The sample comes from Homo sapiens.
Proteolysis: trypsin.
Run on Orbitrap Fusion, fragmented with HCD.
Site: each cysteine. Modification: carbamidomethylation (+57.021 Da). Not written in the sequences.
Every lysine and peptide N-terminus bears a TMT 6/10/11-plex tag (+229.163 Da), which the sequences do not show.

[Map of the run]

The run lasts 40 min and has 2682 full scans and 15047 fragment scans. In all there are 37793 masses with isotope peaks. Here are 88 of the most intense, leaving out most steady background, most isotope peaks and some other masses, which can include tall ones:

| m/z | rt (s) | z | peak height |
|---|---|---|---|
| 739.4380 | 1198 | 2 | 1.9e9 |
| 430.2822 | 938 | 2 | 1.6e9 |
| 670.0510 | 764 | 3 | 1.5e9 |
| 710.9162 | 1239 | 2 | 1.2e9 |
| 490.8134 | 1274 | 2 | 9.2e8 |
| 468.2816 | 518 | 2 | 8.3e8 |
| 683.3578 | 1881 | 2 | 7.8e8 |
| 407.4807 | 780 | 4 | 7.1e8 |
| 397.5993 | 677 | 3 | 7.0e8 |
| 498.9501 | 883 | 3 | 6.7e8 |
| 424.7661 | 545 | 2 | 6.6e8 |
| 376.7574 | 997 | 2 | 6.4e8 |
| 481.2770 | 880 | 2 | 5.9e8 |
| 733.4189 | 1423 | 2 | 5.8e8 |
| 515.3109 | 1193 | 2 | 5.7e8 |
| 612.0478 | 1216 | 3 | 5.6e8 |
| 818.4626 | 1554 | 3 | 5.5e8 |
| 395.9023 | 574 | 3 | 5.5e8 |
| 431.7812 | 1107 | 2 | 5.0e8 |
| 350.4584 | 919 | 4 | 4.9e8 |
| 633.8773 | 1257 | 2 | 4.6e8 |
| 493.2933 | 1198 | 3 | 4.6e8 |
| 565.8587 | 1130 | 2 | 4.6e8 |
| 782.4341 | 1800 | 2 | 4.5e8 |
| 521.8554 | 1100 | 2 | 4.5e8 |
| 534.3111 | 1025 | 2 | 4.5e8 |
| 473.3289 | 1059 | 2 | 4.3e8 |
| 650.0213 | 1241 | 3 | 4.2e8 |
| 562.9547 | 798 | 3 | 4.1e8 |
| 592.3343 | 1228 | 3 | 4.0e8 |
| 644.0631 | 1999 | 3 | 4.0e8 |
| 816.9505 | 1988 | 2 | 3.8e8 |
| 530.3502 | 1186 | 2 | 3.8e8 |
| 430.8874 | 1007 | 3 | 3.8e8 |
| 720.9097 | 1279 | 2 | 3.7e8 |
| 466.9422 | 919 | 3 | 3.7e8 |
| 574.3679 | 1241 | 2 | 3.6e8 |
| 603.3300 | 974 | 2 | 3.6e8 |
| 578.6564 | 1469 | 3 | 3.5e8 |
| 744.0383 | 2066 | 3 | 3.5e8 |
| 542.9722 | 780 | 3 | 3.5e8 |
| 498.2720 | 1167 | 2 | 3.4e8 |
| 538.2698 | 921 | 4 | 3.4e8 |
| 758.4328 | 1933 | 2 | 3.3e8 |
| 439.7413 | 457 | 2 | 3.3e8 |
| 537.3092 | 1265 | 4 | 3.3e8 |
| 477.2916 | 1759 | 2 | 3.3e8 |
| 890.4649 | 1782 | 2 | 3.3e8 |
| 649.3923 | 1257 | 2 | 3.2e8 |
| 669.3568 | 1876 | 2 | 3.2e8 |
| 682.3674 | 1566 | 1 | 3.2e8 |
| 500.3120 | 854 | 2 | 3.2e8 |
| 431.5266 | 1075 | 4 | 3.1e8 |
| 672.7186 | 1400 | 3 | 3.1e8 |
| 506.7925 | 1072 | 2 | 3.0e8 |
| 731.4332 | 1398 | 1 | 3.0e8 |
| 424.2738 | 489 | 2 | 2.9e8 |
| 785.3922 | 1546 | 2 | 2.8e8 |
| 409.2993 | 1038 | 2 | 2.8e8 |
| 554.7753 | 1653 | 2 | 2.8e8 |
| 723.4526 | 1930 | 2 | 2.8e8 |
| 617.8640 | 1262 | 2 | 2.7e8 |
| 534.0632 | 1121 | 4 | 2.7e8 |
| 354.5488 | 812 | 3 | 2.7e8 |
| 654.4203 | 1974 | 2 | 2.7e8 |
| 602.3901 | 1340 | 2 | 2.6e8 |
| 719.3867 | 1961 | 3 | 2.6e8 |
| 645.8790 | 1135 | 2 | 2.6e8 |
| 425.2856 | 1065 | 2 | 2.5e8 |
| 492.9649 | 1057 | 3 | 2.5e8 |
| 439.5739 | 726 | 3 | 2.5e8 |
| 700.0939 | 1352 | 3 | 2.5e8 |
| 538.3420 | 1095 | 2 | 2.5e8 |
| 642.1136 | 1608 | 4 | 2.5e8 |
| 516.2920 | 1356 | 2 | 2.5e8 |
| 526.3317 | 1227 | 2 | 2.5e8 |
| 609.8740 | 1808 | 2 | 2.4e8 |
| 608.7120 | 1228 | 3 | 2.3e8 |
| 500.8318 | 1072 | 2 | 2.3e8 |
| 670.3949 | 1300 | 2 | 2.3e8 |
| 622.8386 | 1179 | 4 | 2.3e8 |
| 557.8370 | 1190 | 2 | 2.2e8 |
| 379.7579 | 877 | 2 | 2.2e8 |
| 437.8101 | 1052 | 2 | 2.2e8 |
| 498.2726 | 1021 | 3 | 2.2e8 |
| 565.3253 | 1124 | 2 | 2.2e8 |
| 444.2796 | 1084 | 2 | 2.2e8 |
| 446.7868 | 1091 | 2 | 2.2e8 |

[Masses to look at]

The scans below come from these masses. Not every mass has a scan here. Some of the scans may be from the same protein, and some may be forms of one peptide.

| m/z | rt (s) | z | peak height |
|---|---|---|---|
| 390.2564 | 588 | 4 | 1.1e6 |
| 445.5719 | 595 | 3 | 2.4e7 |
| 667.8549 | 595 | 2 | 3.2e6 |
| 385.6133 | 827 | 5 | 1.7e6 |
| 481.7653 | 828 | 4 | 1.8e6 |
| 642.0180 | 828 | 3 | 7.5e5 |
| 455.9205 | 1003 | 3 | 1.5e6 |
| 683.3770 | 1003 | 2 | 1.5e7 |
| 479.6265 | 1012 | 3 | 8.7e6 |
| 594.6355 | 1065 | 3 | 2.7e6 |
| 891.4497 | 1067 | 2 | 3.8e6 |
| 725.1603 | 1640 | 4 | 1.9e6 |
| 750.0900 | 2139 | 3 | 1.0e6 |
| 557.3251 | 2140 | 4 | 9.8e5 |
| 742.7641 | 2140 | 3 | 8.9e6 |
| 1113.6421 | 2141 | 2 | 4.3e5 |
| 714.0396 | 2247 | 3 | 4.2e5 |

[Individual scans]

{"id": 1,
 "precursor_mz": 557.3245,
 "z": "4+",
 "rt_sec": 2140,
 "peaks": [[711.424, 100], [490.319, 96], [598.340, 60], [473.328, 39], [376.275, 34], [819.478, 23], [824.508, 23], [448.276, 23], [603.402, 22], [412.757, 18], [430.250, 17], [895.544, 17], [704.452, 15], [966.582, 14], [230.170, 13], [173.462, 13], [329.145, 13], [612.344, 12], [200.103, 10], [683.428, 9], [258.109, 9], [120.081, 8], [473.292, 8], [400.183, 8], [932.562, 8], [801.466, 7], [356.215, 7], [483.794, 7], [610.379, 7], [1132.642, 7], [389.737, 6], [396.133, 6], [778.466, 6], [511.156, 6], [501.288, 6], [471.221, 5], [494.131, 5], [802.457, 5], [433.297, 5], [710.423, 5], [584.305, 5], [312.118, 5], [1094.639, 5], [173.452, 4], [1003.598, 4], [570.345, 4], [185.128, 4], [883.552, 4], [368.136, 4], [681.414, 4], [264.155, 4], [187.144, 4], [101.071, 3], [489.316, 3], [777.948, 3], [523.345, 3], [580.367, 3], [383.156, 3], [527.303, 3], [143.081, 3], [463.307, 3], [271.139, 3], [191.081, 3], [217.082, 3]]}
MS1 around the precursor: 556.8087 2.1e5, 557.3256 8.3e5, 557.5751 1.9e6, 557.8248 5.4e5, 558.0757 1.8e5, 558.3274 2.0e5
Match: AEPALLAAQEALDTLNK (very high)
Protein: Dynein axonemal heavy chain 17 (DNAH17, Q9UFH2)
Peaks accounted for: 711.424 (b5), 490.319 (y2), 598.340 (b4), 376.275 (y1), 819.478 (y5), 824.508 (b6), 603.402 (y3), 430.250 (b2), 895.544 (b7), 704.452 (y4), 966.582 (b8), 230.170 (tag ion), 329.145 (int(AQE)), 200.103 (int(AQ)), 683.428 (a5), 258.109 (int(QE)), 473.292 (y2-NH3), 400.183 (int(AAQE)), 932.562 (y6), 801.466 (y5-H2O), 1132.642 (y8), 802.457 (y5-NH3), 1094.639 (b9), 1003.598 (y7), 570.345 (a4), 185.128 (int(AL)), 101.071 (imm. Q), 527.303 (b3), 143.081 (int(AA)), 271.139 (int(AAQ)), 217.082 (int(DT))

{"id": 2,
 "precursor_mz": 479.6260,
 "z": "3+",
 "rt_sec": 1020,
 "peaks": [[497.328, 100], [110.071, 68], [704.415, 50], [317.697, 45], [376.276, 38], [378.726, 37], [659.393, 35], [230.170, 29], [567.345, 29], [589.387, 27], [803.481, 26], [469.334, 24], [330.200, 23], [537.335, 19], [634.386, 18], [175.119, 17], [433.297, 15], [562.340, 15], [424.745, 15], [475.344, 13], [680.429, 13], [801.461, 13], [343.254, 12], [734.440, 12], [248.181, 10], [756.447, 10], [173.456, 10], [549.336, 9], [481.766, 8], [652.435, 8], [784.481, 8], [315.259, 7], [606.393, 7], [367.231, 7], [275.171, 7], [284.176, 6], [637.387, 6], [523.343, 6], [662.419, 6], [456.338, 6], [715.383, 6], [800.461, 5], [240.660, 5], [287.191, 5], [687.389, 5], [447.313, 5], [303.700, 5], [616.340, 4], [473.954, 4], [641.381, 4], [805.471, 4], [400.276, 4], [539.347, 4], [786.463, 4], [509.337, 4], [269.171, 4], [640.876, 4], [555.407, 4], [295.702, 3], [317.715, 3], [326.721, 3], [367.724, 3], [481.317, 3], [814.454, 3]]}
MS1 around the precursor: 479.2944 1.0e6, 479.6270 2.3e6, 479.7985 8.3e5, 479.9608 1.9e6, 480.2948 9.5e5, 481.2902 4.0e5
Match: GPIHVDNVK (very high)
Protein: Neurotrypsin (PRSS12, P56730)
Peaks accounted for: 497.328 (b3), 110.071 (imm. H), 704.415 (y4), 317.697 (b4²⁺), 376.276 (y1), 230.170 (tag ion), 589.387 (y3), 803.481 (y5), 469.334 (a3), 634.386 (b4), 424.745 (b6²⁺), 475.344 (y2), 481.766 (b7²⁺), 606.393 (a4), 367.231 (b5²⁺), 287.191 (b1), 687.389 (y4-NH3), 473.954 (prec-NH3³⁺), 786.463 (y5-NH3)
Likely also present: IHSLPPEGK [z=3] - 433.297 (y2), 562.340 (y3), 567.345 (b3), 659.393 (y4), 680.429 (b4), 756.447 (y5)

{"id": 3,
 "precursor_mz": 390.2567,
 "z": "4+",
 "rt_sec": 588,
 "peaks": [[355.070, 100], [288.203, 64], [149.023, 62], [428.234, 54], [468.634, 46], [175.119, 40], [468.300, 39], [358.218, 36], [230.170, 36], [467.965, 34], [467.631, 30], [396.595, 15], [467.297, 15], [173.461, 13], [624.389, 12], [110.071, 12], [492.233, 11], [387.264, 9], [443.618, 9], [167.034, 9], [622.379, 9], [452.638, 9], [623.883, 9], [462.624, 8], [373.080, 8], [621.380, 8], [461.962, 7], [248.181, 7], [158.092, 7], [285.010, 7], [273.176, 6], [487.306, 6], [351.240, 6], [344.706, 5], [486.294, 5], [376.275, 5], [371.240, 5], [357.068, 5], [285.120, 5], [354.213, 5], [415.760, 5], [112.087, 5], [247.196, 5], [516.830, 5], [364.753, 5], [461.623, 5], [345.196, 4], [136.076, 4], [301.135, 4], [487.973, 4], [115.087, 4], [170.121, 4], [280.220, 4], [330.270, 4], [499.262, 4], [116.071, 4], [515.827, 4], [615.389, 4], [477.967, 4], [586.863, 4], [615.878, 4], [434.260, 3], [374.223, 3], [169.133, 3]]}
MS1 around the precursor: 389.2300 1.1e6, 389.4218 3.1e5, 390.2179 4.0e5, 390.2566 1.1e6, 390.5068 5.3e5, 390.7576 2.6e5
Match: KNEKPVR (moderate)
Protein: Uncharacterized protein C10orf120 (C10orf120, Q5SQS8), if the peptide is right
Peaks accounted for: 175.119 (y1), 230.170 (tag ion), 396.595 (b4³⁺), 158.092 (y1-NH3), 351.240 (b2²⁺), 486.294 (y6²⁺), 371.240 (y3), 354.213 (y3-NH3), 415.760 (b3²⁺), 112.087 (imm. R-NH3), 364.753 (y4²⁺)

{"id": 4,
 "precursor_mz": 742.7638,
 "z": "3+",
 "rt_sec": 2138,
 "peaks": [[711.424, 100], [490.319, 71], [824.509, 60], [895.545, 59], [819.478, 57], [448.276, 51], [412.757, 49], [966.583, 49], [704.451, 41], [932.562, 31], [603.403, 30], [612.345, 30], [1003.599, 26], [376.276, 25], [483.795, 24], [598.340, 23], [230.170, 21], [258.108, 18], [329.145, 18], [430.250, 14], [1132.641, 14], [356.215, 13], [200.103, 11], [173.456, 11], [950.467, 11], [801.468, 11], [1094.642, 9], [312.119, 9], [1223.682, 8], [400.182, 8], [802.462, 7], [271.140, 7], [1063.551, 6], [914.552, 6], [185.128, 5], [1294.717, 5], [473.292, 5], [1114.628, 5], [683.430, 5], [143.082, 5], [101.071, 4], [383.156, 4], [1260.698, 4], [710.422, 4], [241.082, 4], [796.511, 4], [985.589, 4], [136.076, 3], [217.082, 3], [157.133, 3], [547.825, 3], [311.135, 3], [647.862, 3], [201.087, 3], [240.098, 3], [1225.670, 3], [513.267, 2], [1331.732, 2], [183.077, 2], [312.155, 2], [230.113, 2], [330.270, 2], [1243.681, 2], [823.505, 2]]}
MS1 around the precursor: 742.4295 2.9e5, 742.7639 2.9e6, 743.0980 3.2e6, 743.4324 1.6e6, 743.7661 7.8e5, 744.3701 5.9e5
The same neutral mass as scan 1, in a different charge state and at about the same time. Shared peaks include scan 1's y1, y2, y3, y4, y5, y6, y7 and y8.
Match: AEPALLAAQEALDTLNK (very high)
Protein: Dynein axonemal heavy chain 17 (DNAH17, Q9UFH2)
Peaks accounted for: 711.424 (b5), 490.319 (y2), 824.509 (b6), 895.545 (b7), 819.478 (y5), 966.583 (b8), 704.451 (y4), 932.562 (y6), 603.403 (y3), 1003.599 (y7), 376.276 (y1), 598.340 (b4), 230.170 (tag ion), 258.108 (int(QE)), 329.145 (int(AQE)), 430.250 (b2), 1132.641 (y8), 200.103 (int(AQ)), 801.468 (y5-H2O), 1094.642 (b9), 1223.682 (b10), 400.182 (int(AAQE)), 271.140 (int(AAQ)), 914.552 (y6-H2O), 185.128 (int(AL)), 1294.717 (b11), 473.292 (y2-NH3), 1114.628 (y8-H2O), 683.430 (a5), 143.082 (int(AA)), 101.071 (imm. Q), 1260.698 (y9), 796.511 (a6), 985.589 (y7-H2O), 217.082 (int(DT)), 157.133 (int(AL-CO)), 311.135 (int(AQE-H2O)), 201.087 (int(EA)), 240.098 (int(QE-H2O)), 1331.732 (y10), 183.077 (int(EA-H2O)), 230.113 (int(QE-CO)), 1243.681 (y9-NH3)

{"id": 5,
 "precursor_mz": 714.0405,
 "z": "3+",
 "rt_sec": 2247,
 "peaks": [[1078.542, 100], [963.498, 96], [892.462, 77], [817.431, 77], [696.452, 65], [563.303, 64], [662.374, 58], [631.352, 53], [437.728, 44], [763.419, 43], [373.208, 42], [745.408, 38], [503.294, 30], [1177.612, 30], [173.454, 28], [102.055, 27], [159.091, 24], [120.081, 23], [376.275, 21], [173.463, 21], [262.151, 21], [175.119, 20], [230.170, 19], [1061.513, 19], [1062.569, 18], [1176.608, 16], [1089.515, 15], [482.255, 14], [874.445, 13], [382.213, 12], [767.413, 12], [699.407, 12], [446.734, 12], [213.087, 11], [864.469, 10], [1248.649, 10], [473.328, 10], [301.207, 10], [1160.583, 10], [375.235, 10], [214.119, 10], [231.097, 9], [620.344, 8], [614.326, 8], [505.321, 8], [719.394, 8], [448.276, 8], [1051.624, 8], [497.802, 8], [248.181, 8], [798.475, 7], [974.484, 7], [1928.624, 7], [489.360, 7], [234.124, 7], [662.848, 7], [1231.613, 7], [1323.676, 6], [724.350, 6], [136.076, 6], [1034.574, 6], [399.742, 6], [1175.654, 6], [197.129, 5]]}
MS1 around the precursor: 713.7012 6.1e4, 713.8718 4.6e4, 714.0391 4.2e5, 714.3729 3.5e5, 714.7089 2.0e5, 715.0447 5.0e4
Match: AFDVTEAVNFWQQLSR (very high)
Protein: Left-right determination factor 1 (LEFTY1, O75610) (or a close relative)
Peaks accounted for: 1078.542 (y8), 963.498 (b7), 892.462 (b6), 817.431 (y6), 563.303 (b3), 662.374 (b4), 631.352 (y5), 763.419 (b5), 745.408 (b5-H2O), 503.294 (y4), 1177.612 (y9), 102.055 (imm. E), 159.091 (imm. W), 120.081 (imm. F), 262.151 (y2), 175.119 (y1), 230.170 (tag ion), 1061.513 (y8-NH3), 1062.569 (b8), 1176.608 (b9), 874.445 (b6-H2O), 213.087 (int(TE-H2O)), 864.469 (a6), 1248.649 (y10), 301.207 (b1), 1160.583 (y9-NH3), 375.235 (y3), 214.119 (int(VN)), 231.097 (int(TE)), 614.326 (y5-NH3), 448.276 (b2), 1231.613 (y10-NH3), 1323.676 (b10), 1034.574 (a8)

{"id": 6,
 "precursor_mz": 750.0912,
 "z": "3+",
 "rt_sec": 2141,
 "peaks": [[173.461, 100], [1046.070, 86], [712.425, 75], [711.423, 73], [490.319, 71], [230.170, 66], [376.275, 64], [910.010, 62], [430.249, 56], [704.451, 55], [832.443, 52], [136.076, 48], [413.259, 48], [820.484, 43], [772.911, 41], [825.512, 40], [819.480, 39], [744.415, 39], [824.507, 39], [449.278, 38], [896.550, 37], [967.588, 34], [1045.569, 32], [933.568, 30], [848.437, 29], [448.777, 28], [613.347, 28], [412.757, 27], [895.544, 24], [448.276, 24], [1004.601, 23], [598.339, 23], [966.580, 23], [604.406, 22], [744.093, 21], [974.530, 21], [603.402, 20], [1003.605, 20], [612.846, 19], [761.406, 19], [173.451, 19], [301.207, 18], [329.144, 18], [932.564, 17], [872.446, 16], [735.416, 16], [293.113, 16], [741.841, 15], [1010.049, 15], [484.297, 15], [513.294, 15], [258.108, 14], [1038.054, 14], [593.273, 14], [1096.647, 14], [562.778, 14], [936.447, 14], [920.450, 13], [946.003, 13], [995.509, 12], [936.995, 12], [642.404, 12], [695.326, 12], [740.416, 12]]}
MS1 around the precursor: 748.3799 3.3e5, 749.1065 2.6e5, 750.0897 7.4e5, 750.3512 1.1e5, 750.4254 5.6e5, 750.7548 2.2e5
Relative to scan 4, the neutral mass is about 21.98 Da heavier. Shared peaks include that scan's b8, y1, y2, y3, y4, y5, y6 and y7.
Match: AEPALLAAQEALDTLNK + a sodium ion in place of a proton (+21.982 Da) (site open) (high)
Protein: Dynein axonemal heavy chain 17 (DNAH17, Q9UFH2)
Peaks accounted for: 711.423 (b5), 490.319 (y2), 230.170 (tag ion), 376.275 (y1), 910.010 (y15²⁺), 430.249 (b2), 704.451 (y4), 825.512 (b6 M+1), 819.480 (y5), 744.415 (prec-NH3³⁺), 824.507 (b6), 895.544 (b7), 1004.601 (y7 M+1), 598.339 (b4), 966.580 (b8), 744.093 (prec-H2O³⁺), 974.530 (y16²⁺), 603.402 (y3), 1003.605 (y7), 301.207 (b1), 932.564 (y6)

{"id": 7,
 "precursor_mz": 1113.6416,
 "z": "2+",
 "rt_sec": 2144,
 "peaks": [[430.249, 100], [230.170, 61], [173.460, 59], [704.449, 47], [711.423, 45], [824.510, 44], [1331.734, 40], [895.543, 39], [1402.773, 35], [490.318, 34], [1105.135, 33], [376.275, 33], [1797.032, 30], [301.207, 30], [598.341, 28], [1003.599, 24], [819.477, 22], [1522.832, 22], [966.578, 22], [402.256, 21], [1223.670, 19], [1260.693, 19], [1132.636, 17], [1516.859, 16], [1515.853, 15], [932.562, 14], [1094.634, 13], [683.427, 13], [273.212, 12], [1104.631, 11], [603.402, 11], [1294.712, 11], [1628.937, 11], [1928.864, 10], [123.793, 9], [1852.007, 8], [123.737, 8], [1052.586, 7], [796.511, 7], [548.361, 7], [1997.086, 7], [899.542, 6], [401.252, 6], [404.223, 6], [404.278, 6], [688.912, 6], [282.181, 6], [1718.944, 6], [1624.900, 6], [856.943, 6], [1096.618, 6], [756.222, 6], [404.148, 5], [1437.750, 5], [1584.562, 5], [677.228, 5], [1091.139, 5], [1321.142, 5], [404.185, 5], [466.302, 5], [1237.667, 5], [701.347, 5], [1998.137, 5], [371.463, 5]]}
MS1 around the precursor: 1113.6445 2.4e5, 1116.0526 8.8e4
Same neutral mass as scan 1, in a different charge state and at about the same time. Recurring here: scan 1's y1, y2, y3, y4, y5, y6, y7 and y8.
Match: AEPALLAAQEALDTLNK (very high)
Protein: Dynein axonemal heavy chain 17 (DNAH17, Q9UFH2)
Peaks accounted for: 430.249 (b2), 230.170 (tag ion), 704.449 (y4), 711.423 (b5), 824.510 (b6), 1331.734 (y10), 895.543 (b7), 1402.773 (y11), 490.318 (y2), 1105.135 (prec-NH3²⁺), 376.275 (y1), 1797.032 (y15), 301.207 (b1), 598.341 (b4), 1003.599 (y7), 819.477 (y5), 1522.832 (b13), 966.578 (b8), 402.256 (a2), 1223.670 (b10), 1260.693 (y9), 1132.636 (y8), 1516.859 (y12 M+1), 1515.853 (y12), 932.562 (y6), 1094.634 (b9), 683.427 (a5), 273.212 (a1), 1104.631 (prec-H2O²⁺), 603.402 (y3), 1294.712 (b11), 1628.937 (y13), 796.511 (a6), 282.181 (int(PAL)), 1718.944 (b15-H2O), 466.302 (int(PALLA))

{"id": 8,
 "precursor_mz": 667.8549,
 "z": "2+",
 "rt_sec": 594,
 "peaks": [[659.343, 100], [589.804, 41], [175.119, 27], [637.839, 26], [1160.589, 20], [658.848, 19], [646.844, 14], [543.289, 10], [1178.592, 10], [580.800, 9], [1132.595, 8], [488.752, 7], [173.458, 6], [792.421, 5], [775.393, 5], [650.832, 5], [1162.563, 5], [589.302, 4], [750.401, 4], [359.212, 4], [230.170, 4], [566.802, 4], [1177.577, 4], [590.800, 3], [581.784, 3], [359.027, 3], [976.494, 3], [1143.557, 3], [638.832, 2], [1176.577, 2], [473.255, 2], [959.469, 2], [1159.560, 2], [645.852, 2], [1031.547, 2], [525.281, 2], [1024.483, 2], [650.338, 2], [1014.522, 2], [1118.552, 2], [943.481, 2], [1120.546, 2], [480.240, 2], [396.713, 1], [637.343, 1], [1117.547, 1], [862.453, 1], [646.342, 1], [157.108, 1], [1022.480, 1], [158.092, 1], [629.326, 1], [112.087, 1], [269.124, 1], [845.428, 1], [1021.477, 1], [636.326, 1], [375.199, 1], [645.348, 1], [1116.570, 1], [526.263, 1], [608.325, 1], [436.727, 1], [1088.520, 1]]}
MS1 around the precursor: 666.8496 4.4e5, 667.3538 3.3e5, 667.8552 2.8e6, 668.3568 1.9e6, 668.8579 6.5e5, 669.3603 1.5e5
Match: ENYRPAAER (very high)
Protein: Dynein axonemal heavy chain 17 (DNAH17, Q9UFH2)
Peaks accounted for: 659.343 (prec-NH3²⁺), 175.119 (y1), 1160.589 (b8), 658.848 (prec-H2O²⁺), 543.289 (y5), 580.800 (b8²⁺), 1132.595 (a8), 488.752 (y8²⁺), 792.421 (b4), 775.393 (b4-NH3), 359.212 (b1), 230.170 (tag ion), 976.494 (y8), 1143.557 (b8-NH3), 473.255 (b2), 959.469 (y8-NH3), 1031.547 (b7), 525.281 (y5-H2O), 1014.522 (b7-NH3), 943.481 (b6-NH3), 480.240 (y8-NH3²⁺), 396.713 (b4²⁺), 862.453 (y7), 157.108 (y1-H2O), 158.092 (y1-NH3), 112.087 (imm. R-NH3), 845.428 (y7-NH3), 636.326 (b3), 375.199 (y3), 526.263 (y5-NH3), 608.325 (a3), 436.727 (b5-NH3²⁺)

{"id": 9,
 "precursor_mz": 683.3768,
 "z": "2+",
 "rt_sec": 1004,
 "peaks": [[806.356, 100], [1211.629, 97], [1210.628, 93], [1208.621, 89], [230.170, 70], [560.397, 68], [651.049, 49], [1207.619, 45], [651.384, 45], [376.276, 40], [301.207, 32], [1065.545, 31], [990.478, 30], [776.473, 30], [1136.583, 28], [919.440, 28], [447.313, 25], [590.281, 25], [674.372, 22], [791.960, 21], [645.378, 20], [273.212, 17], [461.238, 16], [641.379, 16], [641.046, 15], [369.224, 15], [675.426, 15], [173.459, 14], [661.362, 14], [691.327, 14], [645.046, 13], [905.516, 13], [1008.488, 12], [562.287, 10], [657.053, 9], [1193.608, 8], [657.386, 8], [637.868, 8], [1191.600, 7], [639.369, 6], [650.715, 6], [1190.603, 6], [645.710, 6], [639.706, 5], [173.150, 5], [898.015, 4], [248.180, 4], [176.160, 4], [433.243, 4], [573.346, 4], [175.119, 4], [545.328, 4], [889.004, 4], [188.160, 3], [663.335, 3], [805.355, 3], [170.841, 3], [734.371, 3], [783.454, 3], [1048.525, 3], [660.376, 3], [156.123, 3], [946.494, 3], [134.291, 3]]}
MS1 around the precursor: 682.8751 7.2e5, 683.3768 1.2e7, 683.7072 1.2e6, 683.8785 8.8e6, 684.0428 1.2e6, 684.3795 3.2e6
Match: ACETDLAK (very high)
Protein: Dynein axonemal heavy chain 17 (DNAH17, Q9UFH2)
Peaks accounted for: 806.356 (b5), 230.170 (tag ion), 560.397 (y3), 376.276 (y1), 301.207 (b1), 1065.545 (y7), 990.478 (b7), 776.473 (y5), 919.440 (b6), 447.313 (y2), 590.281 (b3), 674.372 (prec-H2O²⁺), 273.212 (a1), 461.238 (b2), 675.426 (y4), 691.327 (b4), 905.516 (y6), 562.287 (a3), 433.243 (a2), 663.335 (a4), 1048.525 (y7-NH3)

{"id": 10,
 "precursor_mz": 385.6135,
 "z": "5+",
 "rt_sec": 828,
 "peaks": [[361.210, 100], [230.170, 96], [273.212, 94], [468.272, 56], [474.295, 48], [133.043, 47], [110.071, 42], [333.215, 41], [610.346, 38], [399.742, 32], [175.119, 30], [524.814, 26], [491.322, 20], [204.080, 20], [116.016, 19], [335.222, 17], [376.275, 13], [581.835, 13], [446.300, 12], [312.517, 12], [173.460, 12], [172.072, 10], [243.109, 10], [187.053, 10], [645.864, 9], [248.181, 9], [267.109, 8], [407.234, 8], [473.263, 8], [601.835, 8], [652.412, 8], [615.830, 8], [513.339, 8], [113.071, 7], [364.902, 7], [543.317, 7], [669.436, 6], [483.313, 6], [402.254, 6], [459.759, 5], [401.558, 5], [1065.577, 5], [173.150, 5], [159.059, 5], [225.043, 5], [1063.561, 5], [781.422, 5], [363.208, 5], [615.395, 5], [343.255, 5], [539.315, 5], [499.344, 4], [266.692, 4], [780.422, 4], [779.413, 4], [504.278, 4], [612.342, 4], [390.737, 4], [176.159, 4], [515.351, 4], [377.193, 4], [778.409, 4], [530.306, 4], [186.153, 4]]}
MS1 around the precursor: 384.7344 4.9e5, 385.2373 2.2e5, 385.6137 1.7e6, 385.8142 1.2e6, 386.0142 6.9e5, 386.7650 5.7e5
Match: MLCAGNLHEHKR (very high)
Protein: Neurotrypsin (PRSS12, P56730)
Peaks accounted for: 361.210 (b1), 230.170 (tag ion), 468.272 (y5²⁺), 474.295 (b2), 133.043 (imm. C(cam)), 110.071 (imm. H), 333.215 (a1), 610.346 (y8²⁺), 399.742 (y4²⁺), 175.119 (y1), 524.814 (y6²⁺), 335.222 (y3²⁺), 581.835 (y7²⁺), 446.300 (a2), 312.517 (y5³⁺), 172.072 (int(GN)), 243.109 (int(AGN)), 645.864 (y9²⁺), 267.109 (int(HE)), 407.234 (y8³⁺), 601.835 (y8-NH3²⁺), 652.412 (y3-NH3), 669.436 (y3), 459.759 (y5-NH3²⁺), 266.692 (y2²⁺), 390.737 (y4-H2O²⁺), 515.351 (y2-NH3)

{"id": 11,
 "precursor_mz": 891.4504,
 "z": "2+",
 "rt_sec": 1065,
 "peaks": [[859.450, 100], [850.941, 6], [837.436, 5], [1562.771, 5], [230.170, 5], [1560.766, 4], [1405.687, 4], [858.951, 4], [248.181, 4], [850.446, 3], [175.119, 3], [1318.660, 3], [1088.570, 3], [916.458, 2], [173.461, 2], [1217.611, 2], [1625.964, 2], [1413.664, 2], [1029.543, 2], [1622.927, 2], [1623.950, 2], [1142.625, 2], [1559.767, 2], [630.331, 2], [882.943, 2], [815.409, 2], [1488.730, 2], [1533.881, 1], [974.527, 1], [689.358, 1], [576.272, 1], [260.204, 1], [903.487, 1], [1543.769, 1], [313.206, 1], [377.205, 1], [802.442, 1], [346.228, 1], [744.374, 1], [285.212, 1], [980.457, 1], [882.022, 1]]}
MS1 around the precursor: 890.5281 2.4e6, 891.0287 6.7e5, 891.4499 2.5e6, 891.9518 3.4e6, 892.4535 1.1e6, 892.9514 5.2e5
Match: M[Oxidation]STENATILGNTER (high)
Protein: Dynein axonemal heavy chain 17 (DNAH17, Q9UFH2)
Peaks accounted for: 859.450 (prec-CH4SO²⁺), 230.170 (tag ion), 1405.687 (y13), 175.119 (y1), 1318.660 (y12), 1088.570 (y10), 916.458 (b7-CH4SO), 1217.611 (y11), 1029.543 (b8-CH4SO), 1142.625 (b9-CH4SO), 630.331 (b4-CH4SO), 882.943 (prec-NH3²⁺), 815.409 (b6-CH4SO), 974.527 (y9), 689.358 (y6), 576.272 (y5), 903.487 (y8), 377.205 (b1), 802.442 (y7), 744.374 (b5-CH4SO), 980.457 (b7)

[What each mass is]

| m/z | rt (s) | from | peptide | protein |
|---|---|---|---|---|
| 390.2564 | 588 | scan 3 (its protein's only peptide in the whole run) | KNEKPVR (uncertain) | C10orf120, if the peptide is right (rests on one peptide) |
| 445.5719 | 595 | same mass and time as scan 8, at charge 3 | ENYRPAAER | DNAH17 |
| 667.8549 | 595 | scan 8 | ENYRPAAER | DNAH17 |
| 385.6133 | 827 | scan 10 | MLCAGNLHEHKR | PRSS12 |
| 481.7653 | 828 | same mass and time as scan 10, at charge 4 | MLCAGNLHEHKR | PRSS12 |
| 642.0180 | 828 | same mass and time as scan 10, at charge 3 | MLCAGNLHEHKR | PRSS12 |
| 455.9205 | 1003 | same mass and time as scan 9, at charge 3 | ACETDLAK | DNAH17 |
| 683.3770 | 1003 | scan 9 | ACETDLAK | DNAH17 |
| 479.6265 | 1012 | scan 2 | GPIHVDNVK | PRSS12 |
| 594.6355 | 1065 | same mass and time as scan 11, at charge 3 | M[Oxidation]STENATILGNTER | DNAH17 |
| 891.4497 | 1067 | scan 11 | M[Oxidation]STENATILGNTER | DNAH17 |
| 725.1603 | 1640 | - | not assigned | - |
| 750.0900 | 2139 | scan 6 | AEPALLAAQEALDTLNK and a sodium ion in place of a proton (+21.982 Da), position not fixed by the fragments | DNAH17 |
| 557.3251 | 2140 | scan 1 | AEPALLAAQEALDTLNK | DNAH17 |
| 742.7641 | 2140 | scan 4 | AEPALLAAQEALDTLNK | DNAH17 |
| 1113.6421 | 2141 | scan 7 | AEPALLAAQEALDTLNK | DNAH17 |
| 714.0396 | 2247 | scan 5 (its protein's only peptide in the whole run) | AFDVTEAVNFWQQLSR | LEFTY1 (or a close relative) (rests on one peptide) |

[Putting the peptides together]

- Scans 1, 4, 6, 7, 8, 9 and 11: 4 peptides of Dynein axonemal heavy chain 17 (DNAH17, Q9UFH2). These scans cover residues 3121-3145, 3424-3437 and 3649-3657 of its 4462 residues.
- Scans 2 and 10: 2 peptides of Neurotrypsin (PRSS12, P56730). These scans cover residues 560-568 and 806-817 of its 875 residues.